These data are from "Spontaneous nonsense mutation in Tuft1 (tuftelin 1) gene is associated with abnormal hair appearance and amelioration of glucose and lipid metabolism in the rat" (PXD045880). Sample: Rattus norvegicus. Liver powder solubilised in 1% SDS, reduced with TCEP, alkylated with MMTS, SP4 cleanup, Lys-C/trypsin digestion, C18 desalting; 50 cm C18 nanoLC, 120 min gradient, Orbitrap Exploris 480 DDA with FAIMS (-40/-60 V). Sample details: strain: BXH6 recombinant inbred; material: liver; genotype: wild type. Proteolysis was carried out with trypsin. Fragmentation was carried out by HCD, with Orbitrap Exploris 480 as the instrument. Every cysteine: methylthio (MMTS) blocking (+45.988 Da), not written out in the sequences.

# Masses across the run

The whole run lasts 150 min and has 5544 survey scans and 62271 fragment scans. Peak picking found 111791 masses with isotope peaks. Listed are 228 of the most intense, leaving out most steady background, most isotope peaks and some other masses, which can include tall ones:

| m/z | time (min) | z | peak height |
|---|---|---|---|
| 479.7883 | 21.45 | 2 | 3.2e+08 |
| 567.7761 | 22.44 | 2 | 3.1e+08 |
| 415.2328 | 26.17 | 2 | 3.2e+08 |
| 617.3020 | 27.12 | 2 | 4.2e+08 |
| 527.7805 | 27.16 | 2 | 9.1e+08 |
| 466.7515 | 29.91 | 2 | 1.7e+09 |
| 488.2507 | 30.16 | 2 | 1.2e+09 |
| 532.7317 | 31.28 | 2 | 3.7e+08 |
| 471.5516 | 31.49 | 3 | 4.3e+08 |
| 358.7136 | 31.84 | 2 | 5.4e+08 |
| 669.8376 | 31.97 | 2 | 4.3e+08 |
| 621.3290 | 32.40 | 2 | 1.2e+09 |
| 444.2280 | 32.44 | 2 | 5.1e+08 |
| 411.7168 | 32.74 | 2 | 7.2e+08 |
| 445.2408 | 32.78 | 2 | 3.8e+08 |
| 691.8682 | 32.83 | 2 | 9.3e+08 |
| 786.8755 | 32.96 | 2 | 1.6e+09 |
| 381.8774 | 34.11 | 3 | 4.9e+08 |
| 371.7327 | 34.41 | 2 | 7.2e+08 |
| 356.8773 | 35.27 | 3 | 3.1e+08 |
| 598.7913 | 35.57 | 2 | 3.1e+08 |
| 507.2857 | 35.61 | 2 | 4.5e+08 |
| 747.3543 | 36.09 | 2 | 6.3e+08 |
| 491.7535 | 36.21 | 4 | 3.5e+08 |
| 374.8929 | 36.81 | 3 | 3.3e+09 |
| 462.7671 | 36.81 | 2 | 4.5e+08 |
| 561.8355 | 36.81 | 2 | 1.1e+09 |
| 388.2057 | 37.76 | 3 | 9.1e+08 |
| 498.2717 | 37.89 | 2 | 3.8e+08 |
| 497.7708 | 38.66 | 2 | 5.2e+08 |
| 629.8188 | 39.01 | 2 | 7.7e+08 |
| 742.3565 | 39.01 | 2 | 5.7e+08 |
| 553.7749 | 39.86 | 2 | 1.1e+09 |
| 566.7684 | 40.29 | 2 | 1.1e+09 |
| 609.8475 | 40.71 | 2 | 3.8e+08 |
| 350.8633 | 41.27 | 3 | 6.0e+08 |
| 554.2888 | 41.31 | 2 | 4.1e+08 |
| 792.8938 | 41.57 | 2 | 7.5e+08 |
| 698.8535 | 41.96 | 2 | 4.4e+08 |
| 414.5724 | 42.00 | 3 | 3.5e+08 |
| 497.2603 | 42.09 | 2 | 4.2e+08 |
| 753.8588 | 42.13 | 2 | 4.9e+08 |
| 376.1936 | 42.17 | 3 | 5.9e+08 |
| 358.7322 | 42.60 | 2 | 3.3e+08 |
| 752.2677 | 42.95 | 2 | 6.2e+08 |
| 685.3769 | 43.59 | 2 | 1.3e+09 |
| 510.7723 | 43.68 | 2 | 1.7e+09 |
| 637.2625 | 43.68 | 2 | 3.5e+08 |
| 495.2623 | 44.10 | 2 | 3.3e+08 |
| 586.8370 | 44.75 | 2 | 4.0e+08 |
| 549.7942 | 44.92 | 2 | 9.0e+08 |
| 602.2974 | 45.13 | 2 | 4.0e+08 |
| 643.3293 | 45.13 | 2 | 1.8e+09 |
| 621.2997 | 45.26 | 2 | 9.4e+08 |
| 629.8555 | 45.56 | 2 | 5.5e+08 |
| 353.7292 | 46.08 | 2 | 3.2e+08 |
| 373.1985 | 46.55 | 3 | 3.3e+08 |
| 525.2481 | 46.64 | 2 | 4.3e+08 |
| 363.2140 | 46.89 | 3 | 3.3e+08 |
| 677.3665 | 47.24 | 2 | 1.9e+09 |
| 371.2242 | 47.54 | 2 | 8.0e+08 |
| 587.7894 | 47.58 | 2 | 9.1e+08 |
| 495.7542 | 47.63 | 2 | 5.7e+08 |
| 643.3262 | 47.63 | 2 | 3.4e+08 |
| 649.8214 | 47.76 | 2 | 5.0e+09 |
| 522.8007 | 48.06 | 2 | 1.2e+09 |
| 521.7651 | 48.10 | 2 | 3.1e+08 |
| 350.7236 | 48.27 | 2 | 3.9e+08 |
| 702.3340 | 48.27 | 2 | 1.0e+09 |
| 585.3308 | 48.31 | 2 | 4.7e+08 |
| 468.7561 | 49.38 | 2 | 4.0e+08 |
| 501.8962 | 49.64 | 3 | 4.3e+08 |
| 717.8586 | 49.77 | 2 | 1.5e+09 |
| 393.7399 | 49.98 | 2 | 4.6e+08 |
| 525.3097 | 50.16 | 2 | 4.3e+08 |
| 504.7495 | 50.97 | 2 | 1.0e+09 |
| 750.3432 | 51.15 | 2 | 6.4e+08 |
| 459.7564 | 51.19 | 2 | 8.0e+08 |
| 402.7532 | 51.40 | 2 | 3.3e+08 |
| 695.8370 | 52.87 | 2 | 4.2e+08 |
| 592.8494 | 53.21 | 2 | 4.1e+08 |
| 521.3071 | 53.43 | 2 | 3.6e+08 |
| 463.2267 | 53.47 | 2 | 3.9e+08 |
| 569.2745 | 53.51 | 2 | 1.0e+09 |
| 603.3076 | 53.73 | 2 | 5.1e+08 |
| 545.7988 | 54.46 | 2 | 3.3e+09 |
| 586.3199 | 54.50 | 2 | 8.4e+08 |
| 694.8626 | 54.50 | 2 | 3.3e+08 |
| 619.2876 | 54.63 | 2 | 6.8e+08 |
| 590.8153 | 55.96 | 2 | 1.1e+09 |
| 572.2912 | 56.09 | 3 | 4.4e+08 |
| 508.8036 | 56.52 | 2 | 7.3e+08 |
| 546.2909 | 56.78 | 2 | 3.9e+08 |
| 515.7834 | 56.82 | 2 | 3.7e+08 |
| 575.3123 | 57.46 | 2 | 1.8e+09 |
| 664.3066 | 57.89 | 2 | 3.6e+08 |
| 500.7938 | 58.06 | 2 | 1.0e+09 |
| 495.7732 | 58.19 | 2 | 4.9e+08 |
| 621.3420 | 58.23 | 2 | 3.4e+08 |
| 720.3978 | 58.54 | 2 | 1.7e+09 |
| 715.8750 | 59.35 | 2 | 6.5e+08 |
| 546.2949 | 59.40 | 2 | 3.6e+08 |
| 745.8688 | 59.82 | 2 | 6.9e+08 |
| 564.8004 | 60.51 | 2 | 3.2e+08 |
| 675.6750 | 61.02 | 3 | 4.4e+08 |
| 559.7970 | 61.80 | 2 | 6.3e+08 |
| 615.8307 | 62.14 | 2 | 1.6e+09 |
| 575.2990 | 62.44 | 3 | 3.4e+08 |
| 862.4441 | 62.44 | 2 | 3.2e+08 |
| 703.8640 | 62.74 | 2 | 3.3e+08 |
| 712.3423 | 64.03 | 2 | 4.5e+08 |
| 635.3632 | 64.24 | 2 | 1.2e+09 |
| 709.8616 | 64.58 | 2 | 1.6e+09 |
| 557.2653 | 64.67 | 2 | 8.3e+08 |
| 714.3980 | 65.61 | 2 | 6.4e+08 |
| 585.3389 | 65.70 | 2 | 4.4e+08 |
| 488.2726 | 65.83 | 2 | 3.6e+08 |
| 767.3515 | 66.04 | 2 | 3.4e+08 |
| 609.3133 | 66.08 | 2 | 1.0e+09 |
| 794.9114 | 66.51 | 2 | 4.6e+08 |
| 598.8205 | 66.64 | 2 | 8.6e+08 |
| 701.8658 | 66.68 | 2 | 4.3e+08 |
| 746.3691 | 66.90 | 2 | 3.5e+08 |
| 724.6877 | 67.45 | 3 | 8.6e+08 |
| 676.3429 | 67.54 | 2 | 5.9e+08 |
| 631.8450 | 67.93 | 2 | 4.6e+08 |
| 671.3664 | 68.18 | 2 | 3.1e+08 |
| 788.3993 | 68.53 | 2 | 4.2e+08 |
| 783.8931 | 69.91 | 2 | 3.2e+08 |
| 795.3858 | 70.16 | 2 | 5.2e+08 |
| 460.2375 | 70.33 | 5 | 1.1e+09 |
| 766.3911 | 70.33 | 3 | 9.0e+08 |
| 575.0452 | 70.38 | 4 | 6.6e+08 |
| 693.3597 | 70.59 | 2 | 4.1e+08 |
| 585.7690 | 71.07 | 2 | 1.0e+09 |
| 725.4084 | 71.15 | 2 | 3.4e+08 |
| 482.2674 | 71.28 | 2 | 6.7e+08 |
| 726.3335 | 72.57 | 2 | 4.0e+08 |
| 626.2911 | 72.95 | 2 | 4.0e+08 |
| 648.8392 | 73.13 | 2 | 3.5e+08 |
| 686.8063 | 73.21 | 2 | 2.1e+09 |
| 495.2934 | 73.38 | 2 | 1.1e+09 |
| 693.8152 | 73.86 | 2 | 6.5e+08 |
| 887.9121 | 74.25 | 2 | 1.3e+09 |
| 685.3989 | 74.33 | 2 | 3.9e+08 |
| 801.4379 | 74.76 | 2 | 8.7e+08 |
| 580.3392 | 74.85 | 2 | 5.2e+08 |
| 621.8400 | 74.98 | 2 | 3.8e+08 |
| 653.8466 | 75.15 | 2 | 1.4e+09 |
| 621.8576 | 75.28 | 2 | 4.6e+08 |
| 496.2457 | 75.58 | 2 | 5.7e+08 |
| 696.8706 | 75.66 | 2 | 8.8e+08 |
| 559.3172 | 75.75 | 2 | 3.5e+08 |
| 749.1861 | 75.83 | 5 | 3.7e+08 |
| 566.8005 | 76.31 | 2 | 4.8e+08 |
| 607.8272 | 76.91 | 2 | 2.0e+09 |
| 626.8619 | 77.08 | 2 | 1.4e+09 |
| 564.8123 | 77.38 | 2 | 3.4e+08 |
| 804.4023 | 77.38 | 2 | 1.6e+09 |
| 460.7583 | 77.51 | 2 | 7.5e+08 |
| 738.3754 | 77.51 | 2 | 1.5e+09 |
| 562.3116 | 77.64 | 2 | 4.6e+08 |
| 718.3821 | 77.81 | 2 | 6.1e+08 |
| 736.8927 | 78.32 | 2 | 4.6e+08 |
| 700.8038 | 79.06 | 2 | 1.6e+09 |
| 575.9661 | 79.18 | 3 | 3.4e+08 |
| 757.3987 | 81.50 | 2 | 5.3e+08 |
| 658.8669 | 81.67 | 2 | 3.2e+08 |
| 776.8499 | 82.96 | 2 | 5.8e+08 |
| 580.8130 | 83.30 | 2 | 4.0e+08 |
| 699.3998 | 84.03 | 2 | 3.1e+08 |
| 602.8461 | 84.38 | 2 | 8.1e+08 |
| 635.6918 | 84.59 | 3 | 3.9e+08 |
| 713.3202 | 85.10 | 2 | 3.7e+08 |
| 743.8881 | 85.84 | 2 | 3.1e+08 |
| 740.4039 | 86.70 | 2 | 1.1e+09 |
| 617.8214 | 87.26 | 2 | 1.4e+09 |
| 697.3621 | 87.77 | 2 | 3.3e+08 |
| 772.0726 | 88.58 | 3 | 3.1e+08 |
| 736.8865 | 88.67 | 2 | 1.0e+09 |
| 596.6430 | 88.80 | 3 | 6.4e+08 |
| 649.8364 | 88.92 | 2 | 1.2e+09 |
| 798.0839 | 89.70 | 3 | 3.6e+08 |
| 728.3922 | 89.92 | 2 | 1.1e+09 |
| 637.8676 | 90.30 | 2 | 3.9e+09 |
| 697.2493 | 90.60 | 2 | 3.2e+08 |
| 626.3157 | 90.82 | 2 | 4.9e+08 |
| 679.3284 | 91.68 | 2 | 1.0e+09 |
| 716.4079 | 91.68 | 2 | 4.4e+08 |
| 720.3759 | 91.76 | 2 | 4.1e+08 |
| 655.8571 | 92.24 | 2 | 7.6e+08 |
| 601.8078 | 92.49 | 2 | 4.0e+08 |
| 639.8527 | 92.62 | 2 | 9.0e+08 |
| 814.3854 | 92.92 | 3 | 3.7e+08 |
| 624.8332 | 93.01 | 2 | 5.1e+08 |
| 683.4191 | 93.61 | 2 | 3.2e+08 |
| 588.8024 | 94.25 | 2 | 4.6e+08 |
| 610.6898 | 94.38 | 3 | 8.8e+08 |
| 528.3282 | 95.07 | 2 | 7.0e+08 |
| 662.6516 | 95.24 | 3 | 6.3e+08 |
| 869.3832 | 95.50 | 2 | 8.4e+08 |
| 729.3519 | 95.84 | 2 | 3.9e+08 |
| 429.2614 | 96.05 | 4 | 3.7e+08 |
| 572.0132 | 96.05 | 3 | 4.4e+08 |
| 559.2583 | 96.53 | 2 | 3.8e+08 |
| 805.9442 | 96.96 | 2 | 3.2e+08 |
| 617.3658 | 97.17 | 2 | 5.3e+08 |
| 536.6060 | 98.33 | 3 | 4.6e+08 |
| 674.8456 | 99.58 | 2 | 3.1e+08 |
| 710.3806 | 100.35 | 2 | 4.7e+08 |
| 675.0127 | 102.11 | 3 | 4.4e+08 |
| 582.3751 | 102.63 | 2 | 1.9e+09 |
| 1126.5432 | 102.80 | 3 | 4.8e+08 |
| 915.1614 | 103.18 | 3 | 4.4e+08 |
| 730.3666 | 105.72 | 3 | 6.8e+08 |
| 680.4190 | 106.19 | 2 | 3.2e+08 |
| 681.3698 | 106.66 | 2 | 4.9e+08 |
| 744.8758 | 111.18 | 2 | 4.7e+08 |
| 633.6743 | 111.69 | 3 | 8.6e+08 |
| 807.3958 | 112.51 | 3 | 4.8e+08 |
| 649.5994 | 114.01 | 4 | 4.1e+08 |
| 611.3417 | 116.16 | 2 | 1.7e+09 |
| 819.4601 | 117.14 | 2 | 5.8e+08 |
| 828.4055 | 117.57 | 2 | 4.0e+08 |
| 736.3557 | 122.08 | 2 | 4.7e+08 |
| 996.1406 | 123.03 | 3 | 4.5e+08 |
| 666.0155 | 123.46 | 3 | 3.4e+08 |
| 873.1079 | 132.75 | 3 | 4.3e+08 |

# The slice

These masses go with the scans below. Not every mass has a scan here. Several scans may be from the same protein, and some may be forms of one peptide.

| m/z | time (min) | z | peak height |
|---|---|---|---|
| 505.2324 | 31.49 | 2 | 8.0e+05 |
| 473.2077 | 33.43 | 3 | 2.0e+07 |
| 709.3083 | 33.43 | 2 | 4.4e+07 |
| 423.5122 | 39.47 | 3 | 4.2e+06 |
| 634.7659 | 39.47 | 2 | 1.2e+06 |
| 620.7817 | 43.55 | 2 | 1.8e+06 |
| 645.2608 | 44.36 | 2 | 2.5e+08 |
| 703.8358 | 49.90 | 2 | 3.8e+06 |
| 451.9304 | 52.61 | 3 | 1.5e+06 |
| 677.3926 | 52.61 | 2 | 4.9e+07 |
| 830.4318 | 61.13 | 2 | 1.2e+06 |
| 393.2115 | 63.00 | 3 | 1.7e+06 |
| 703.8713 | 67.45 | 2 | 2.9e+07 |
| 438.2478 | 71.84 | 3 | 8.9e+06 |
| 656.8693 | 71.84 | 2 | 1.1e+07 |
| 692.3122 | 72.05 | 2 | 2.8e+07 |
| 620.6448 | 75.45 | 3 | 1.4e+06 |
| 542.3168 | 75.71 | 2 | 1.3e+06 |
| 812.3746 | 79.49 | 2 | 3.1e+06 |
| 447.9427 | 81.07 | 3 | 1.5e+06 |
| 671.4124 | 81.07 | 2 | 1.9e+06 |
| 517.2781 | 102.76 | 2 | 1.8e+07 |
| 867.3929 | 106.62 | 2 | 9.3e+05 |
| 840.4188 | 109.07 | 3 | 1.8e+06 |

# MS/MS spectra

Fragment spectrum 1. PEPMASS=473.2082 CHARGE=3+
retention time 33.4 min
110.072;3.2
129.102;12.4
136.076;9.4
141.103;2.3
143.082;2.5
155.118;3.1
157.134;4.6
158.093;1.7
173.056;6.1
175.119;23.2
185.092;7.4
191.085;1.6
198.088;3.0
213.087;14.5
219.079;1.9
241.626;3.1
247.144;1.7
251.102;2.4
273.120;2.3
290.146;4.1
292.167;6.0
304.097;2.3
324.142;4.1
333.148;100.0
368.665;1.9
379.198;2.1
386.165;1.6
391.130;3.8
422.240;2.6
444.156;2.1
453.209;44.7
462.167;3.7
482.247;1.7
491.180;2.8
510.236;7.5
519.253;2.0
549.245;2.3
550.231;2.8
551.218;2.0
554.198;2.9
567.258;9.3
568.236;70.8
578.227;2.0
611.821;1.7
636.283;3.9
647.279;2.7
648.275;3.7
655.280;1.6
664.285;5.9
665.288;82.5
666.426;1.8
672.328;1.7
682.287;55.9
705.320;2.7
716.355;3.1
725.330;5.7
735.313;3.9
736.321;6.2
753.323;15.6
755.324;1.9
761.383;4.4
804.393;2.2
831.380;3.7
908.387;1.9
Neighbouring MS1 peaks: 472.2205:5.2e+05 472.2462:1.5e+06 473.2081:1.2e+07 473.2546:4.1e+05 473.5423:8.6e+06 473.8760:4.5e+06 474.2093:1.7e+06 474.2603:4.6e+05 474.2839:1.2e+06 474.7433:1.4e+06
Proposed peptides: {"KYSMGDAPDYDR": 0.99}
Source protein: Glutathione S-transferase Mu 2 (Gstm2, P08010)
What each peak is: 136.08 imm. Y | 158.09 y1-NH3 | 173.06 GD internal | 175.12 y1 | 185.09 PD-CO internal | 191.09 SM-CO internal | 213.09 PD internal | 219.08 SM internal | 251.10 YS internal | 273.12 y2-NH3 | 290.15 y2 | 292.17 b2 | 304.10 MGD internal | 324.14 y5-H2O 2+ | 333.15 y5 2+ | 368.67 y6 2+ | 379.20 b3 | 391.13 SMGD internal | 453.21 y3 | 491.18 PDYD internal | 510.24 b4 | 549.25 b5-H2O | 550.23 b5-NH3 | 567.26 b5 | 568.24 y4 | 647.28 y5-H2O | 665.29 y5 | 682.29 b6 | 725.33 a7 | 735.31 b7-H2O | 736.32 y6 | 753.32 b7

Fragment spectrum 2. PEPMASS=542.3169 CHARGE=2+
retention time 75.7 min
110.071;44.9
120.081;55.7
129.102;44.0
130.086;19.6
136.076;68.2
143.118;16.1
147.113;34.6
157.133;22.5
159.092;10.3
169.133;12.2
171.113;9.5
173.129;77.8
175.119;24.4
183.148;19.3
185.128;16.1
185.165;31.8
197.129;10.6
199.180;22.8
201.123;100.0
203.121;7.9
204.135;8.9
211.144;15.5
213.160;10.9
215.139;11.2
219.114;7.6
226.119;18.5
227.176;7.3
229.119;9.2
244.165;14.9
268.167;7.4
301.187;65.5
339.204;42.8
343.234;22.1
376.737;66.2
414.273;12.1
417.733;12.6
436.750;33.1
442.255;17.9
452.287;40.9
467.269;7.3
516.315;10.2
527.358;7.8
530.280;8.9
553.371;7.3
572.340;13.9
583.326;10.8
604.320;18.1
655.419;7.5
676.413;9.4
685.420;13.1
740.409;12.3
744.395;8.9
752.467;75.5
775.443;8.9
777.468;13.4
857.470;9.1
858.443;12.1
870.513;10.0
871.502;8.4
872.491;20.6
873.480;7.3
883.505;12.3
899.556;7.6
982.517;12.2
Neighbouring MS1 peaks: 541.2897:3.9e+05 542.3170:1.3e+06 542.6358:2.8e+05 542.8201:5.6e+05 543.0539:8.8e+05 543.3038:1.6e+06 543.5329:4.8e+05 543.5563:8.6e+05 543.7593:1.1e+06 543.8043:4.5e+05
Proposed peptides: {"SLMPQIIPGK": 0.99}
Source protein: Protein O-mannosyl-transferase TMTC3 (Tmtc3, A6IG92)
What each peak is: 129.10 y1-H2O | 130.09 y1-NH3 | 147.11 y1 | 173.13 a2 | 201.12 b2 | 204.14 y2 | 268.17 IPG internal | 301.19 y3 | 339.20 PQI internal | 376.74 y7 2+ | 414.27 y4 | 442.26 y8 2+ | 452.29 PQII internal | 527.36 y5 | 655.42 y6 | 752.47 y7 | 883.51 y8

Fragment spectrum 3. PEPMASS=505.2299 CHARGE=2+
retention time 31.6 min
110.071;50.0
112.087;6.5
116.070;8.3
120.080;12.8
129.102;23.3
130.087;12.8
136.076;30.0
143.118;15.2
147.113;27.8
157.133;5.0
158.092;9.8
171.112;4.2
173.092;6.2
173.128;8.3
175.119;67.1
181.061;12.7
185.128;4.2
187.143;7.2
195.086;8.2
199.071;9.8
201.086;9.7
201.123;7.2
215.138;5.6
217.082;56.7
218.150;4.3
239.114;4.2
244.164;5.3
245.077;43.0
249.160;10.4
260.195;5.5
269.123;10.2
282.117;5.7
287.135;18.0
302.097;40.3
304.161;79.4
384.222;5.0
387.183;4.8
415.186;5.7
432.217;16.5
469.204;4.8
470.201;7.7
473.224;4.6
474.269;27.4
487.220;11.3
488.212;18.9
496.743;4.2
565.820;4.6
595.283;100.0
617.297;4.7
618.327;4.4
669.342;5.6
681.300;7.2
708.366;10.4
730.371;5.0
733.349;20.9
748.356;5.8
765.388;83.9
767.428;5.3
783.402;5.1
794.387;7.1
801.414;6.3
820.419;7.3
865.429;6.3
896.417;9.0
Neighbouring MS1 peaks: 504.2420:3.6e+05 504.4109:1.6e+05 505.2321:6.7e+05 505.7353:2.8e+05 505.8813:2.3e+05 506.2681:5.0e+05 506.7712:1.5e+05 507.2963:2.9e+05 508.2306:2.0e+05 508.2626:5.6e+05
Proposed peptides: {"DEGIYQER": 0.90}
Source protein: ADP-ribose glycohydrolase MACROD1 (Macrod1, Q8K4G6)
What each peak is: 112.09 imm. R-NH3 | 136.08 imm. Y | 143.12 GI-CO internal | 158.09 y1-NH3 | 171.11 GI internal | 175.12 y1 | 217.08 a2 | 245.08 b2 | 287.14 y2-NH3 | 302.10 b3 | 304.16 y2 | 415.19 b4 | 432.22 y3 | 595.28 y4 | 708.37 y5 | 748.36 y6-NH3 | 765.39 y6

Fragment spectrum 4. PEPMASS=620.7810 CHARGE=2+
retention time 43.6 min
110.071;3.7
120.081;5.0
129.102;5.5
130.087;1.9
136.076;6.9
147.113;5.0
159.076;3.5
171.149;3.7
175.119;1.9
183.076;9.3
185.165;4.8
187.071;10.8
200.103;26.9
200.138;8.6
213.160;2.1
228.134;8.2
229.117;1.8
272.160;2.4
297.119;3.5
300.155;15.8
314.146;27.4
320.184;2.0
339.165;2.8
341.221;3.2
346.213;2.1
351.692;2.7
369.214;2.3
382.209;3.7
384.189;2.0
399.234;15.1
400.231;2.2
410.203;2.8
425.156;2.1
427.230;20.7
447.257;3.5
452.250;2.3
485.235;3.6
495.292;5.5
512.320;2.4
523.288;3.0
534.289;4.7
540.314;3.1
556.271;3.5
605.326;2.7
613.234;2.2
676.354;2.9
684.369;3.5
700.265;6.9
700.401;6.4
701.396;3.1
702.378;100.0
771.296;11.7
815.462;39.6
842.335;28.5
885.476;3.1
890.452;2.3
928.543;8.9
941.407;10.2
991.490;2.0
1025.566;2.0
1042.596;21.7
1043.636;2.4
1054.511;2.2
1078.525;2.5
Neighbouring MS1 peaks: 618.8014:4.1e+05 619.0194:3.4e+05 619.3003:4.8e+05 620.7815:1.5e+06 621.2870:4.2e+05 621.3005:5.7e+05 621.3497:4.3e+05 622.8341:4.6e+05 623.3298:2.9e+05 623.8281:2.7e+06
Proposed peptides: {"GELVAASSTCEK": 0.99}
Source protein: Microtubule-associated tumor suppressor 1 homolog (Mtus1, Q6IMY1)
What each peak is: 129.10 y1-H2O | 130.09 y1-NH3 | 147.11 y1 | 159.08 a2 | 187.07 b2 | 272.16 a3 | 300.16 b3 | 425.16 y3 | 452.25 b5-H2O | 523.29 b6-H2O | 613.23 y5 | 700.27 y6 | 771.30 y7 | 842.34 y8 | 941.41 y9

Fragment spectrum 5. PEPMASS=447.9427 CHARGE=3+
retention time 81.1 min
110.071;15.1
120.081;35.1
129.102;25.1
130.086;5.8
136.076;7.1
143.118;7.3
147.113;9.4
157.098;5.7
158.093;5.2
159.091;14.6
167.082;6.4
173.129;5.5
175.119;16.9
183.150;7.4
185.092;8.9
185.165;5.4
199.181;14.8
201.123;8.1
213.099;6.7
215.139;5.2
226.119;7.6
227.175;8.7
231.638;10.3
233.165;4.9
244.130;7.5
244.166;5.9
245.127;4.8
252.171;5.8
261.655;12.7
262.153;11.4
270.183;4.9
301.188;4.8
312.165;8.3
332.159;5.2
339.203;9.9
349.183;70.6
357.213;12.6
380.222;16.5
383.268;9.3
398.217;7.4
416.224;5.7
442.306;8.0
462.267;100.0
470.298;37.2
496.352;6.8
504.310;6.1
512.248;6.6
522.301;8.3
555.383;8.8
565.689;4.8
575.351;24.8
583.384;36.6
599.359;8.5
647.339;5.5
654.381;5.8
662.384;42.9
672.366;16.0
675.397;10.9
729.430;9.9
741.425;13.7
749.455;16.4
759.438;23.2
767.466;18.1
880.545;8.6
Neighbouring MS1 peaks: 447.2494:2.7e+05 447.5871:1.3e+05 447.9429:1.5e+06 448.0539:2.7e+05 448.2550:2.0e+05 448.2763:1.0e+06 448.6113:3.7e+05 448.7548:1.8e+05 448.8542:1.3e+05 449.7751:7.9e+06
Proposed peptides: {"DKLILPSIISSR": 0.99}
Source protein: Methanethiol oxidase (Selenbp1, Q8VIF7)
What each peak is: 157.10 PS-CO internal | 158.09 y1-NH3 | 167.08 PS-H2O internal | 173.13 SI-CO internal | 175.12 y1 | 185.09 PS internal | 199.18 LI-CO internal | 201.12 SI internal | 226.12 b2-H2O | 227.18 LI internal | 231.64 y4 2+ | 244.13 b2 | 245.13 y2-NH3 | 262.15 y2 | 332.16 y3-NH3 | 339.20 b3-H2O | 349.18 y3 | 357.21 b3 | 380.22 y7 2+ | 442.31 a4 | 462.27 y4 | 470.30 b4 | 555.38 a5 | 575.35 y5 | 583.38 b5 | 662.38 y6 | 741.43 y7-H2O | 749.46 b7-H2O | 759.44 y7 | 767.47 b7 | 880.55 b8

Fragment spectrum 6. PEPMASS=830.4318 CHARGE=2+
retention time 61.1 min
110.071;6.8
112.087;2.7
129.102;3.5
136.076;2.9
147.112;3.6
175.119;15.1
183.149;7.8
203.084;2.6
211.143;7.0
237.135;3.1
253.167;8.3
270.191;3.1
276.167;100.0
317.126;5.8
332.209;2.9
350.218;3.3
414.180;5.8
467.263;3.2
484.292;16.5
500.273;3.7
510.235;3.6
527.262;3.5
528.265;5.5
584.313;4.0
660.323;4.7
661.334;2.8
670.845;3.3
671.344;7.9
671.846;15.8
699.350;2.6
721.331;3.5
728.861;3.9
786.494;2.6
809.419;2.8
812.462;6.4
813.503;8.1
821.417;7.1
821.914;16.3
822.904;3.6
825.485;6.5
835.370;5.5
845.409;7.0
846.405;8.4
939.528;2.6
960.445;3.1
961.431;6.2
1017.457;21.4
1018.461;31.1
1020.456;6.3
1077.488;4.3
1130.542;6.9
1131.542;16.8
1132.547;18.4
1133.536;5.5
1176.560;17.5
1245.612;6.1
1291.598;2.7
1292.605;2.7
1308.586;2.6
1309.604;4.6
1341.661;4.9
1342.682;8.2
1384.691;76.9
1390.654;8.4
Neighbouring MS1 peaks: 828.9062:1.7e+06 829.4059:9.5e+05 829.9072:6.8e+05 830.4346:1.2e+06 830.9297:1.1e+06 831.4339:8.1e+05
Proposed peptides: {"IRVDVLENQAMDTR": 0.99}
Source protein: Glutathione S-transferase Mu 2 (Gstm2, P08010)
What each peak is: 112.09 imm. R-NH3 | 175.12 y1 | 203.08 AM internal | 253.17 b2-NH3 | 270.19 b2 | 276.17 y2 | 467.26 b4-NH3 | 484.29 b4 | 721.33 y6 | 821.42 p-H2O 2+ | 821.91 p-NH3 2+ | 825.49 b7 | 835.37 y7 | 939.53 b8 | 1176.56 y10 | 1291.60 y11 | 1292.61 y11 isotope | 1384.69 b12 | 1390.65 y12

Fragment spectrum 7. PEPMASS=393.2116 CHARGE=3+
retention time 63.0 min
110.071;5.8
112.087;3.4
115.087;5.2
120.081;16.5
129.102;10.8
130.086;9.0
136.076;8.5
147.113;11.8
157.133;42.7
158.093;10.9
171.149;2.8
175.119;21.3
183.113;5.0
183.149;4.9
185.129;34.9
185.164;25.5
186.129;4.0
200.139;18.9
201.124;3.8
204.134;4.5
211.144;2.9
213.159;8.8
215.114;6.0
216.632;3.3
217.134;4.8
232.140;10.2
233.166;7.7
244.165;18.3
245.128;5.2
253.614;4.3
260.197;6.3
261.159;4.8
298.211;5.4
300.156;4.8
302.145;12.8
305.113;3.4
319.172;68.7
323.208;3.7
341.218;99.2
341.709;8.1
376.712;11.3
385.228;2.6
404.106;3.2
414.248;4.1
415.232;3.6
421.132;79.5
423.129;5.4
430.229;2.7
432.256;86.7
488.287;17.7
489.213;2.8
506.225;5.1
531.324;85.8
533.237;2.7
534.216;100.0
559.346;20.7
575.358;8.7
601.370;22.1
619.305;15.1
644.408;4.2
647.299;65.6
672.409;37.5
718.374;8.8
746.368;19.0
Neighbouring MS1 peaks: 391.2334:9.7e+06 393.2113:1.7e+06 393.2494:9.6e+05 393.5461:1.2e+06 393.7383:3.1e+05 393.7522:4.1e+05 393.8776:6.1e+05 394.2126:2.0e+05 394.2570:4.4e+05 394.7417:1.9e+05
Proposed peptides: {"RCDIIVISGR": 0.99}
Source protein: Vigilin (Hdlbp, Q9Z1A6)
What each peak is: 112.09 imm. R-NH3 | 158.09 y1-NH3 | 175.12 y1 | 183.11 IS-H2O internal | 185.16 IV-CO internal | 201.12 IS internal | 213.16 IV internal | 215.11 y2-NH3 | 216.63 y4 2+ | 232.14 y2 | 302.15 y3-NH3 | 319.17 y3 | 404.11 b3-NH3 | 414.25 y4-H2O | 415.23 y4-NH3 | 421.13 b3 | 430.23 b7 2+ | 432.26 y4 | 506.23 a4 | 531.32 y5 | 534.22 b4 | 619.31 a5 | 644.41 y6 | 647.30 b5 | 718.37 a6 | 746.37 b6

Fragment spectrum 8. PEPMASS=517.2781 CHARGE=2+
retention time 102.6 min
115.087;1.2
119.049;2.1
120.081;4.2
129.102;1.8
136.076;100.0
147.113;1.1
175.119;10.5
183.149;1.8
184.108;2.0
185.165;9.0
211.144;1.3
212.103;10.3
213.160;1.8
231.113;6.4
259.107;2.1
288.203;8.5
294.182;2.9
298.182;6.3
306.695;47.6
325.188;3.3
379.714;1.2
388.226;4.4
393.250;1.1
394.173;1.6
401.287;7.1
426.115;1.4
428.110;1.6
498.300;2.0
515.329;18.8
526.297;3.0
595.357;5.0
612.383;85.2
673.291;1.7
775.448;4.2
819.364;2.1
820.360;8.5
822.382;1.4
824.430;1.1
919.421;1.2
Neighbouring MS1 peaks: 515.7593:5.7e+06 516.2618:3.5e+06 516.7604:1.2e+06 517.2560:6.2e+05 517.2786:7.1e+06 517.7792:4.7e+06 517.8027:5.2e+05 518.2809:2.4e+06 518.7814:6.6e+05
Proposed peptides: {"[Gln->pyro-Glu]-QFYPNLIR": 0.99}
Source protein: Methanethiol oxidase (Selenbp1, Q8VIF7)
What each peak is: 120.08 imm. F | 136.08 imm. Y | 175.12 y1 | 184.11 PN-CO internal | 212.10 PN internal | 231.11 a2 | 259.11 b2 | 288.20 y2 | 298.18 y5-NH3 2+ | 306.70 y5 2+ | 325.19 PNL internal | 379.71 y6-NH3 2+ | 388.23 y6 2+ | 394.17 a3 | 401.29 y3 | 498.30 y4-NH3 | 515.33 y4 | 595.36 y5-NH3 | 612.38 y5 | 775.45 y6

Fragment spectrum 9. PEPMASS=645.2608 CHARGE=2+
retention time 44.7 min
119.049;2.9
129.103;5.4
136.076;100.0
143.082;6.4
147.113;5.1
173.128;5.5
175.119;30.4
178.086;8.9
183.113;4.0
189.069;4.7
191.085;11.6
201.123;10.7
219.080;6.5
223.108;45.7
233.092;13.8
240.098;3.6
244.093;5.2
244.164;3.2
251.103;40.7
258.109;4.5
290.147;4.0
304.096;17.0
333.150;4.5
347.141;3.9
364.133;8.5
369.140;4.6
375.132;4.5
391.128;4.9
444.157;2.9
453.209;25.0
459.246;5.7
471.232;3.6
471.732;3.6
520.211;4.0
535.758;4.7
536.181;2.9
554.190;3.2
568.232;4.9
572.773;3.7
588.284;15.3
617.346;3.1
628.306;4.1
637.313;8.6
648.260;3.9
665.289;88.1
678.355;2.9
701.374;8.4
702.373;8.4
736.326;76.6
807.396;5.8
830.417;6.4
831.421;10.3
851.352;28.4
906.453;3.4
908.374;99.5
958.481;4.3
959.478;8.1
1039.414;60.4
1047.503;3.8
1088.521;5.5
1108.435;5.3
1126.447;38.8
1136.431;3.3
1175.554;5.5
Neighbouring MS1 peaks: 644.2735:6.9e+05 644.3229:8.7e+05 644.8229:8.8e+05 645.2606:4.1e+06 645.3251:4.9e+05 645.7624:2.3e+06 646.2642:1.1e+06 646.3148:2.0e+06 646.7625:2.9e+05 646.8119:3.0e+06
Against scan 1, the neutral mass is about 128.10 Da lighter. The peaks in common include that scan's y1, y2, y3, y4, y5, y5 2+ and y6. Moved by the same mass: scan 1's b3 to 251.10 (b2 here), b6 to 554.19 (b5 here).
Proposed peptides: {"YSMGDAPDYDR": 0.99}
Source protein: Glutathione S-transferase Mu 2 (Gstm2, P08010)
What each peak is: 136.08 imm. Y | 175.12 y1 | 189.07 MG internal | 191.09 SM-CO internal | 219.08 SM internal | 223.11 a2 | 233.09 b2-H2O | 244.09 GDA internal | 251.10 b2 | 290.15 y2 | 304.10 MGD internal | 333.15 y5 2+ | 364.13 b3-H2O | 375.13 MGDA internal | 391.13 SMGD internal | 453.21 y3 | 520.21 y9 2+ | 536.18 b5-H2O | 554.19 b5 | 568.23 y4 | 648.26 y5-NH3 | 665.29 y5 | 736.33 y6 | 851.35 y7 | 908.37 y8 | 1039.41 y9 | 1108.44 y10-H2O | 1126.45 y10

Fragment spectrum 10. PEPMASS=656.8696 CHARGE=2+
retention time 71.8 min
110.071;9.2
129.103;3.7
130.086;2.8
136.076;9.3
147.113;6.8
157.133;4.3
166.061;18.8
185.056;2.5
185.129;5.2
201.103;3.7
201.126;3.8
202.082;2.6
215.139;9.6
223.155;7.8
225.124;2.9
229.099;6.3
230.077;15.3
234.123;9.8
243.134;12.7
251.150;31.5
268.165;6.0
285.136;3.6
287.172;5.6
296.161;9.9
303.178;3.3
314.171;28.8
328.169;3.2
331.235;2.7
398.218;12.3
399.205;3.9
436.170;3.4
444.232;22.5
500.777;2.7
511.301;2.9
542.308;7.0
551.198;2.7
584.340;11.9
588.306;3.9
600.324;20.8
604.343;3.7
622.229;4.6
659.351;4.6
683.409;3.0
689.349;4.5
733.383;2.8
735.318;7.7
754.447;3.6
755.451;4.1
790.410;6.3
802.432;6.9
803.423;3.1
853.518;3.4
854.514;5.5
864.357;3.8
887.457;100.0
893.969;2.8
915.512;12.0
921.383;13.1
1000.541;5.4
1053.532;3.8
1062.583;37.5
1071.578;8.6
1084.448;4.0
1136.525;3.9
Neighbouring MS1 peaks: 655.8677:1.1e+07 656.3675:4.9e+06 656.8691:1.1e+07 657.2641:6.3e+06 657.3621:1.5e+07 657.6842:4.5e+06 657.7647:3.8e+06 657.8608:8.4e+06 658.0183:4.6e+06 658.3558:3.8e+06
Proposed peptides: {"IHFLLNEDALK": 0.99}
Source protein: Alpha-1-macroglobulin (A1m, Q63041)
What each peak is: 110.07 imm. H | 129.10 y1-H2O | 130.09 y1-NH3 | 147.11 y1 | 223.16 a2 | 251.15 b2 | 331.24 y3 | 398.22 b3 | 511.30 b4 | 600.32 y10 2+ | 689.35 y6 | 802.43 y7 | 915.51 y8 | 1053.53 b9 | 1062.58 y9
Likely interfering peptide: EVPMVAVPPVGSK, 2+, precursor 655.37. Ions: 584.34 y6 | 683.41 y7 | 754.45 y8 | 853.52 y9

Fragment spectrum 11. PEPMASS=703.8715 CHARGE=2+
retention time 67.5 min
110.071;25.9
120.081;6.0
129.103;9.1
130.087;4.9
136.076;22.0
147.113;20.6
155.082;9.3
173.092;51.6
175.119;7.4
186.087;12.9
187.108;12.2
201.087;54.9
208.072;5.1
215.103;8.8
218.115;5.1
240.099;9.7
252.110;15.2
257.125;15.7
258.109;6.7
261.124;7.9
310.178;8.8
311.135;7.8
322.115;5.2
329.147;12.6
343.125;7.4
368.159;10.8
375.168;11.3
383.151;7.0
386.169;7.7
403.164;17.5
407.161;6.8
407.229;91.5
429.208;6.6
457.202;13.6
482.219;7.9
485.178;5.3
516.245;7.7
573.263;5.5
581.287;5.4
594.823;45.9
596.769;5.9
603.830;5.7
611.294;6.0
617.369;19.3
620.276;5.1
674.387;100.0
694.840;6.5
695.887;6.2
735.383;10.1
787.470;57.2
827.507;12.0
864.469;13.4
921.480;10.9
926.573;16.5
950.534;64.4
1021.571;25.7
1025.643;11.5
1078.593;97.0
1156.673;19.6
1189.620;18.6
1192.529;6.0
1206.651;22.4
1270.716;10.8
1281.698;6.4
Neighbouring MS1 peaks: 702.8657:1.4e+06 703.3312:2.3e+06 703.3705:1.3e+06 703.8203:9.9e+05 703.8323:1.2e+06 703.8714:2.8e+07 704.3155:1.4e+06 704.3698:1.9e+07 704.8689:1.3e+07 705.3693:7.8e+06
Proposed peptides: {"AEQGAYLGPLPYK": 0.99}
Source protein: Alpha-1-macroglobulin (A1m, Q63041)
What each peak is: 129.10 y1-H2O | 130.09 y1-NH3 | 136.08 imm. Y | 147.11 y1 | 155.08 GP internal | 173.09 a2 | 186.09 QG internal | 201.09 b2 | 240.10 EQ-H2O internal | 257.13 QGA internal | 258.11 EQ internal | 261.12 PY internal | 310.18 y2 | 311.14 b3-H2O | 329.15 b3 | 368.16 b4-H2O | 386.17 b4 | 407.23 y3 | 429.21 a5 | 457.20 b5 | 603.83 y11 2+ | 617.37 y5 | 674.39 y6 | 787.47 y7 | 950.53 y8 | 1021.57 y9 | 1078.59 y10 | 1189.62 y11-NH3 | 1206.65 y11
Likely interfering peptide: HNMVVISPILER, 2+, precursor 704.40. Ions: 175.12 y1 | 252.11 b2 | 383.15 b3 | 482.22 b4 | 581.29 b5 | 926.57 y8 | 1156.67 y10 | 1270.72 y11

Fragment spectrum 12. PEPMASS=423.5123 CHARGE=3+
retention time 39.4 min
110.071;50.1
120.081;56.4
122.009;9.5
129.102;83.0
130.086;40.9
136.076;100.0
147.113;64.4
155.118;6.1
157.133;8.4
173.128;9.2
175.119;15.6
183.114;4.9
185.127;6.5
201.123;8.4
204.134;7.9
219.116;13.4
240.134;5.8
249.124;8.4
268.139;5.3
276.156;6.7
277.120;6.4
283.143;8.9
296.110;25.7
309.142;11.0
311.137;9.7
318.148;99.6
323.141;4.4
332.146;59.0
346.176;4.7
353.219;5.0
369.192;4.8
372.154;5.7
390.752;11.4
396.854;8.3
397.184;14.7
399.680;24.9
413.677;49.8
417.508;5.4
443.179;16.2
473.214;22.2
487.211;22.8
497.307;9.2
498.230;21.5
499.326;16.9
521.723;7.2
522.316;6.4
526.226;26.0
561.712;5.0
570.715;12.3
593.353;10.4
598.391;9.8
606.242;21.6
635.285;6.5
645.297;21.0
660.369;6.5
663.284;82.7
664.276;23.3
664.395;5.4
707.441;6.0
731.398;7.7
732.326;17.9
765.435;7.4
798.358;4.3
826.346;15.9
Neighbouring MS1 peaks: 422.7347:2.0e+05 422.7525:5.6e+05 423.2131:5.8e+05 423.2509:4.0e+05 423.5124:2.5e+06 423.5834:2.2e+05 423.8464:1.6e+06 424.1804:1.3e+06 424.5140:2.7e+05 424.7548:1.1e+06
Proposed peptides: {"[Gln->pyro-Glu]-QREEHYFCK": 0.99}
Source protein: ADP-ribose glycohydrolase MACROD1 (Macrod1, Q8K4G6)
What each peak is: 110.07 imm. H | 120.08 imm. F | 129.10 y1-H2O | 130.09 y1-NH3 | 136.08 imm. Y | 147.11 y1 | 268.14 b2 | 283.14 YF-CO internal | 296.11 y2 | 311.14 YF internal | 323.14 b5-H2O 2+ | 332.15 b5 2+ | 369.19 a3 | 372.15 y5 2+ | 397.18 b3 | 413.68 b6 2+ | 417.51 p-H2O 3+ | 443.18 y3 | 487.21 b7 2+ | 498.23 a4 | 526.23 b4 | 561.71 b8 2+ | 606.24 y4 | 635.29 a5 | 663.28 b5 | 798.36 a6 | 826.35 b6

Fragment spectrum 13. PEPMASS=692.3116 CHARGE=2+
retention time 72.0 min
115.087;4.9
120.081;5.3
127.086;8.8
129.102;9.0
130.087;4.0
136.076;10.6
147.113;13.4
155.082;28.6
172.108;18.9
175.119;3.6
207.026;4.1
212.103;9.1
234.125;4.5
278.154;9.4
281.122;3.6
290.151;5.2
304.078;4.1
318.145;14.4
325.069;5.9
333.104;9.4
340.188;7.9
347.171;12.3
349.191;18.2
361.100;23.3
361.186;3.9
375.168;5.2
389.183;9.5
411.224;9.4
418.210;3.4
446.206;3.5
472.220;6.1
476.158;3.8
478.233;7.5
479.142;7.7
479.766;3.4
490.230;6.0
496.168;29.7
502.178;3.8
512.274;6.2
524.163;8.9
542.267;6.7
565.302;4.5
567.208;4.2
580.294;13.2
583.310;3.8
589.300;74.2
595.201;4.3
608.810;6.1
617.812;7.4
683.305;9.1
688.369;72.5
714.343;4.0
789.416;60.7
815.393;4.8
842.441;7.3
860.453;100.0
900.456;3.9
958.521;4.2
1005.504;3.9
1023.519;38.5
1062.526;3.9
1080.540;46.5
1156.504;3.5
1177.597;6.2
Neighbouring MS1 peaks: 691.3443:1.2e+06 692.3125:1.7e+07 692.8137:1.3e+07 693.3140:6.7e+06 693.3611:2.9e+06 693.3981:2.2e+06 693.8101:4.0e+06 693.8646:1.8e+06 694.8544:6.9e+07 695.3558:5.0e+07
Proposed peptides: {"CGPGYATPLEAMK": 0.99}
Source protein: Methanethiol oxidase (Selenbp1, Q8VIF7)
What each peak is: 127.09 GP-CO internal | 129.10 y1-H2O | 130.09 y1-NH3 | 136.08 imm. Y | 147.11 y1 | 155.08 GP internal | 207.03 b2 | 212.10 GPG internal | 278.15 y2 | 304.08 b3 | 318.15 PGY internal | 333.10 a4 | 340.19 PLE internal | 349.19 y3 | 361.10 b4 | 375.17 GPGY internal | 389.18 PGYA internal | 411.22 PLEA internal | 478.23 y4 | 490.23 PGYAT internal | 496.17 a5 | 524.16 b5 | 542.27 PLEAM internal | 567.21 a6 | 580.29 y11-H2O 2+ | 589.30 y11 2+ | 595.20 b6 | 608.81 y12-H2O 2+ | 617.81 y12 2+ | 683.31 p-H2O 2+ | 688.37 y6 | 789.42 y7 | 842.44 y8-H2O | 860.45 y8 | 1005.50 y9-H2O | 1023.52 y9 | 1062.53 y10-H2O | 1080.54 y10 | 1177.60 y11

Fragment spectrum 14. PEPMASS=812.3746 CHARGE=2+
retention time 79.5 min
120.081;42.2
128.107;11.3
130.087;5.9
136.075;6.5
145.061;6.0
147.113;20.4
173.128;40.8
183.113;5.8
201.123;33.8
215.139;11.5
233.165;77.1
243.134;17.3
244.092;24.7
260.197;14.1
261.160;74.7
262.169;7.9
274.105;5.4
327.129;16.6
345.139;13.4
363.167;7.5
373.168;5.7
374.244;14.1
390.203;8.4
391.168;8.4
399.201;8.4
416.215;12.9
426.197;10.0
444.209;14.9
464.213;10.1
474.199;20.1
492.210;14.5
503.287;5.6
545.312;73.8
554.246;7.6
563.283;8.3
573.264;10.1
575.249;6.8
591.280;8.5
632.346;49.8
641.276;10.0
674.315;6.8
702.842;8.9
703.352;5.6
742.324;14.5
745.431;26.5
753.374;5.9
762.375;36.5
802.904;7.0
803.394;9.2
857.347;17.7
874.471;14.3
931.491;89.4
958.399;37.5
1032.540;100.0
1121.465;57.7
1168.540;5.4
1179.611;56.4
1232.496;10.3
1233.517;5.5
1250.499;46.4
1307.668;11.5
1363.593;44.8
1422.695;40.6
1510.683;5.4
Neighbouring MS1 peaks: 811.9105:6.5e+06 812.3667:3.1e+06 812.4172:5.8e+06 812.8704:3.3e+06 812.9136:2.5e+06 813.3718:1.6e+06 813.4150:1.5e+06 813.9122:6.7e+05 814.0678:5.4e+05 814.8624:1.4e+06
Proposed peptides: {"LFLEYTDTSYEDK": 0.99}
Source protein: Glutathione S-transferase Mu 2 (Gstm2, P08010)
What each peak is: 120.08 imm. F | 130.09 y1-NH3 | 136.08 imm. Y | 147.11 y1 | 233.17 a2 | 261.16 b2 | 373.17 y3-H2O | 374.24 b3 | 390.20 FLE internal | 503.29 b4 | 554.25 y4 | 641.28 y5 | 742.32 y6 | 857.35 y7 | 958.40 y8 | 1121.47 y9 | 1232.50 y10-H2O | 1250.50 y10 | 1363.59 y11

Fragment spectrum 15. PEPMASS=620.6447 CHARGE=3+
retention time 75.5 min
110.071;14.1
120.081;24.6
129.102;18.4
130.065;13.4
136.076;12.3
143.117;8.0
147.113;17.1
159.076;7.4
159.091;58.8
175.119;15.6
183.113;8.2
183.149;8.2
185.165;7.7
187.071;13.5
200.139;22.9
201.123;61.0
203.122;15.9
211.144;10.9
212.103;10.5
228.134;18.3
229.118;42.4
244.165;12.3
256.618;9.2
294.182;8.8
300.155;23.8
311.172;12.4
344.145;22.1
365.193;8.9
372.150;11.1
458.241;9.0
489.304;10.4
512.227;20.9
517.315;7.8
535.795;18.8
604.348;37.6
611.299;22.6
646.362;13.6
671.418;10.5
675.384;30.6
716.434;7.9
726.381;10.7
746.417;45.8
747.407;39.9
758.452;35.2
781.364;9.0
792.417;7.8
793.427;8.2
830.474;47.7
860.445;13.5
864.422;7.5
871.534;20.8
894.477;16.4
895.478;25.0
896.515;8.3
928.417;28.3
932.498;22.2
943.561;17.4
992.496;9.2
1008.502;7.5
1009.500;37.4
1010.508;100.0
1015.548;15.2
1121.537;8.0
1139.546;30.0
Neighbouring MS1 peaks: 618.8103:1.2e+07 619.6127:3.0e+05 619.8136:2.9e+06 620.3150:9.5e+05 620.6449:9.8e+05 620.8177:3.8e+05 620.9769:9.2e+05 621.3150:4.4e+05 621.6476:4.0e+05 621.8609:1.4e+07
Proposed peptides: {"HNIM[Oxidation]VSTEWAAPNVFK": 0.99}
Source protein: Methanethiol oxidase (Selenbp1, Q8VIF7)
What each peak is: 110.07 imm. H | 120.08 imm. F | 129.10 y1-H2O | 147.11 y1 | 159.09 imm. W | 256.62 b4 2+ | 294.18 y2 | 311.17 PNV internal | 365.19 b3 | 458.24 y8-NH3 2+ | 512.23 b4 | 604.35 y5 | 611.30 b5 | 675.38 y6 | 746.42 y7 | 781.36 b7-H2O | 864.42 b8-CH4SO | 928.42 b8 | 932.50 y8 | 1121.54 b10-CH4SO

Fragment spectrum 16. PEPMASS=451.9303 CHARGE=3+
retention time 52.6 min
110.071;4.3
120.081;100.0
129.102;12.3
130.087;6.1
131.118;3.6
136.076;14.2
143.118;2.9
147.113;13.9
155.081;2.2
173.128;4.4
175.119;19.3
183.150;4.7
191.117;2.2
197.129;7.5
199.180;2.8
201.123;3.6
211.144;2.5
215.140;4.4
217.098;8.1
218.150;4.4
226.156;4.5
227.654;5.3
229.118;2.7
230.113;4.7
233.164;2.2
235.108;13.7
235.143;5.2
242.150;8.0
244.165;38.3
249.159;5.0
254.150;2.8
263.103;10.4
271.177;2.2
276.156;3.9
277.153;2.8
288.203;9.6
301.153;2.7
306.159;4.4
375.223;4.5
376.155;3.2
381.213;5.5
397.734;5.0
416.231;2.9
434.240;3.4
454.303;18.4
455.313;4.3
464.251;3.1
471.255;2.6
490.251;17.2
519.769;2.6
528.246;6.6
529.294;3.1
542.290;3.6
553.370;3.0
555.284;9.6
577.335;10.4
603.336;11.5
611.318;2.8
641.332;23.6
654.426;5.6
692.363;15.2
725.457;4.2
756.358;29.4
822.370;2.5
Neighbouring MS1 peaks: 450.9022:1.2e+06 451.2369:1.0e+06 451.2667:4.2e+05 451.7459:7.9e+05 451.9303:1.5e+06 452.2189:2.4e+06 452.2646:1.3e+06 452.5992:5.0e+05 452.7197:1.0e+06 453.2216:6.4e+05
Proposed peptides: {"LQTQASATVPIPK": 0.99}
Source protein: Vigilin (Hdlbp, Q9Z1A6)
What each peak is: 129.10 y1-H2O | 130.09 y1-NH3 | 147.11 y1 | 226.16 y2-H2O | 227.65 y4 2+ | 230.11 ASA internal | 242.15 b2 | 244.17 y2 | 301.15 TQA internal | 454.30 y4 | 471.26 b4 | 542.29 b5 | 553.37 y5 | 611.32 b6-H2O | 725.46 y7

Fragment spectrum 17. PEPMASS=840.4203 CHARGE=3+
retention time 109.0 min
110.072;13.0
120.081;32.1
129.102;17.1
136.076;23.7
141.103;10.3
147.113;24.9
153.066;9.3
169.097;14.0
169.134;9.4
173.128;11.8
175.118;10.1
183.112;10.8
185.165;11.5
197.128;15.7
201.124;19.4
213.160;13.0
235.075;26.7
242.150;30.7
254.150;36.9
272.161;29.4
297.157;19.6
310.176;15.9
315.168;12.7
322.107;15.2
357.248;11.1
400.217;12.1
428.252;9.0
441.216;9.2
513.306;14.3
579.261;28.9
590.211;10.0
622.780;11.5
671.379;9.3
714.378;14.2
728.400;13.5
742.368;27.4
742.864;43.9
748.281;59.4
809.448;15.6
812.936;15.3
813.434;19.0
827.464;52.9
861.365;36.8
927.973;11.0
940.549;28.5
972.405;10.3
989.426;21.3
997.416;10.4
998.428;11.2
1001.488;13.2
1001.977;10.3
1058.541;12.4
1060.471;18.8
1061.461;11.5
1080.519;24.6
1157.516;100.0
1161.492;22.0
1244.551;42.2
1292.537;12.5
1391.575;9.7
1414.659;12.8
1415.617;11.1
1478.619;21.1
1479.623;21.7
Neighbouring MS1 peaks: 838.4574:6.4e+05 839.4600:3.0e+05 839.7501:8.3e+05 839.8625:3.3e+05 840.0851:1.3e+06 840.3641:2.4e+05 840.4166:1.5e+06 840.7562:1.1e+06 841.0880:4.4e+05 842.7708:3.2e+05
Proposed peptides: {"AAVYLM[Oxidation]DDPLAALDAHVSQEVFK": 0.90}
Source protein: ATP-binding cassette sub-family C member 6 (Abcc6, O88269)
What each peak is: 110.07 imm. H | 120.08 imm. F | 129.10 y1-H2O | 136.08 imm. Y | 147.11 y1 | 197.13 y3 2+ | 242.15 b3 | 812.94 y15 2+ | 813.43 y15 2+ isotope | 927.97 y17 2+ | 1001.49 y18 2+

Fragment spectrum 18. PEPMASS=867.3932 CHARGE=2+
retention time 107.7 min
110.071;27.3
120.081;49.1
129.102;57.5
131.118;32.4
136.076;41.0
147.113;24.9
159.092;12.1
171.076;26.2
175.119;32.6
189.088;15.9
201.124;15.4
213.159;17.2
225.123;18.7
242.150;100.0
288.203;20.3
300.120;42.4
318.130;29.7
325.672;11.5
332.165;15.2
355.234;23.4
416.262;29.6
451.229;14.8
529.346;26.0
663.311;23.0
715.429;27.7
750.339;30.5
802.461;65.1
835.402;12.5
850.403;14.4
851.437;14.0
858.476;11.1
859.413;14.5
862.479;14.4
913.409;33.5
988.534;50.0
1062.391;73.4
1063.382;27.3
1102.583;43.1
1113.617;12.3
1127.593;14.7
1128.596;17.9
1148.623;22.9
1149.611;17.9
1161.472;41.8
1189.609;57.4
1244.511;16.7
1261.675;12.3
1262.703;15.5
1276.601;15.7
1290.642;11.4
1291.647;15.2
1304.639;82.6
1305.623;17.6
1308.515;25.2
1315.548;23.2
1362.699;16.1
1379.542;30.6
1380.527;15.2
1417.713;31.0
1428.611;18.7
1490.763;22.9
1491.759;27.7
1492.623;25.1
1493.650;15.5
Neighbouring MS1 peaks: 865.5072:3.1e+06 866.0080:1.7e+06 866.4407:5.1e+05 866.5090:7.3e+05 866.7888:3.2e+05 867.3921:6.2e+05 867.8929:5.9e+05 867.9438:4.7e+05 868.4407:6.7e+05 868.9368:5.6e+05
Proposed peptides: {"LQLAM[Oxidation]VCYSPDFER": 0.99}
Source protein: Glutathione S-transferase Mu 2 (Gstm2, P08010)
What each peak is: 120.08 imm. F | 136.08 imm. Y | 175.12 y1 | 225.12 b2-NH3 | 242.15 b2 | 300.12 SPD internal | 332.17 LAM[Oxidation] internal | 355.23 b3 | 451.23 y3 | 663.31 y5 | 750.34 y6 | 913.41 y7 | 1062.39 y8 | 1161.47 y9 | 1244.51 y10-CH4SO | 1308.52 y10 | 1315.55 y11-CH4SO | 1379.54 y11 | 1492.62 y12

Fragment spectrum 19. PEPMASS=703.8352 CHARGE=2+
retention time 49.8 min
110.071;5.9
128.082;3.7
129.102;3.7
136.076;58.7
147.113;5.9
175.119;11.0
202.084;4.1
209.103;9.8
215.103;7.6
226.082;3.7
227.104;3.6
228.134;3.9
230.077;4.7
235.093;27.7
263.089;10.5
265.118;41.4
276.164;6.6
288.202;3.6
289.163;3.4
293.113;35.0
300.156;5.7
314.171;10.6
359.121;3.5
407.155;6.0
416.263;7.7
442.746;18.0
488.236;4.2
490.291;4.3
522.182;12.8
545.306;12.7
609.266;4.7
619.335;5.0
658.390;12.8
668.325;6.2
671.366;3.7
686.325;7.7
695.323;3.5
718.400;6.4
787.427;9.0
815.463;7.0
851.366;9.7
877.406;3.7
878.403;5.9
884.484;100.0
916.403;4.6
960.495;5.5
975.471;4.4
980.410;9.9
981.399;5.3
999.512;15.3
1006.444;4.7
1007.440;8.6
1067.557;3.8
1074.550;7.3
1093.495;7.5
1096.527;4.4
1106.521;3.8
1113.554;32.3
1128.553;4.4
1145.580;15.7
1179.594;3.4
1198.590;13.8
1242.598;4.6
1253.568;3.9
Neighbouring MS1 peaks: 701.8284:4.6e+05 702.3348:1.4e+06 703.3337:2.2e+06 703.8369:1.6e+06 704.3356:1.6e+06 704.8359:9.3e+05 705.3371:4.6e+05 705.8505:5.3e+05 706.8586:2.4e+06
Proposed peptides: {"VDVLENQAM[Oxidation]DTR": 0.90}
Source protein: Glutathione S-transferase Mu 2 (Gstm2, P08010)
What each peak is: 175.12 y1 | 215.10 b2 | 276.16 y2 | 314.17 b3 | 609.27 y5 | 695.32 p-NH3 2+ | 851.37 y7 | 980.41 y8 | 1093.50 y9
Likely interfering peptide: YENDPELEQIR, 2+, precursor 703.33. Ions: 288.20 y2 | 293.11 b2 | 407.16 b3 | 416.26 y3 | 522.18 b4 | 545.31 y4 | 658.39 y5 | 787.43 y6 | 884.48 y7 | 999.51 y8 | 1113.55 y9 | 1242.60 y10

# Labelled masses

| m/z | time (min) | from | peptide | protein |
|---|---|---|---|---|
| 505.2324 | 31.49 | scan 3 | DEGIYQER | Macrod1 |
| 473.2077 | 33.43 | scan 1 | KYSMGDAPDYDR | Gstm2 |
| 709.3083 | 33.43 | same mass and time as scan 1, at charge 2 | KYSMGDAPDYDR | Gstm2 |
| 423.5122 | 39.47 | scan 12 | [Gln->pyro-Glu]-QREEHYFCK | Macrod1 |
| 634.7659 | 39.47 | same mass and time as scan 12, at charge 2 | [Gln->pyro-Glu]-QREEHYFCK | Macrod1 |
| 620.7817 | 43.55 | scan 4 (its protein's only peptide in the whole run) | GELVAASSTCEK | Mtus1 (rests on one peptide) |
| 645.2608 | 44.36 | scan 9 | YSMGDAPDYDR | Gstm2 |
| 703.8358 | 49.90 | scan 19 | VDVLENQAM[Oxidation]DTR | Gstm2 |
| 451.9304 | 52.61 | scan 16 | LQTQASATVPIPK | Hdlbp |
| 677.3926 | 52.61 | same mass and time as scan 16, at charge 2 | LQTQASATVPIPK | Hdlbp |
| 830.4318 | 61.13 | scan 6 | IRVDVLENQAMDTR | Gstm2 |
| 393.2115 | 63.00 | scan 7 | RCDIIVISGR | Hdlbp |
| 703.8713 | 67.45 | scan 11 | AEQGAYLGPLPYK | A1m |
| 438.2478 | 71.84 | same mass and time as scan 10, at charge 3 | IHFLLNEDALK | A1m |
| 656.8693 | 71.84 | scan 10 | IHFLLNEDALK | A1m |
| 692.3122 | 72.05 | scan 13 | CGPGYATPLEAMK | Selenbp1 |
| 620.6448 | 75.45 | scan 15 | HNIM[Oxidation]VSTEWAAPNVFK | Selenbp1 |
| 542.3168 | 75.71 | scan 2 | SLMPQIIPGK | Tmtc3 |
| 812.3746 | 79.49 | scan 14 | LFLEYTDTSYEDK | Gstm2 |
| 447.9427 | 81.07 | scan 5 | DKLILPSIISSR | Selenbp1 |
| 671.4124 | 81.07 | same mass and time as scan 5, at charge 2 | DKLILPSIISSR | Selenbp1 |
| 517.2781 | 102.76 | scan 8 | [Gln->pyro-Glu]-QFYPNLIR | Selenbp1 |
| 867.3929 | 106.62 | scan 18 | LQLAM[Oxidation]VCYSPDFER | Gstm2 |
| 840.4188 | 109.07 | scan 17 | AAVYLM[Oxidation]DDPLAALDAHVSQEVFK | Abcc6 |

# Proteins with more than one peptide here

- Scans 1, 6, 9, 14, 18 and 19: 6 peptides of Glutathione S-transferase Mu 2 (Gstm2, P08010). These scans cover residues 19-43 and 95-122 of its 218 residues.
- Scans 3 and 12: 2 peptides of ADP-ribose glycohydrolase MACROD1 (Macrod1, Q8K4G6). These scans cover residues 42-50 and 243-250 of its 258 residues.
- Scans 5, 8, 13 and 15: 4 peptides of Methanethiol oxidase (Selenbp1, Q8VIF7). These scans cover residues 8-20, 92-103, 196-211 and 412-419 of its 472 residues.
- Scans 7 and 16: 2 peptides of Vigilin (Hdlbp, Q9Z1A6). These scans cover residues 147-159 and 947-956 of its 1268 residues.
- Scans 10 and 11: 2 peptides of Alpha-1-macroglobulin (A1m, Q63041). These scans cover residues 477-487 and 625-637 of its 1500 residues.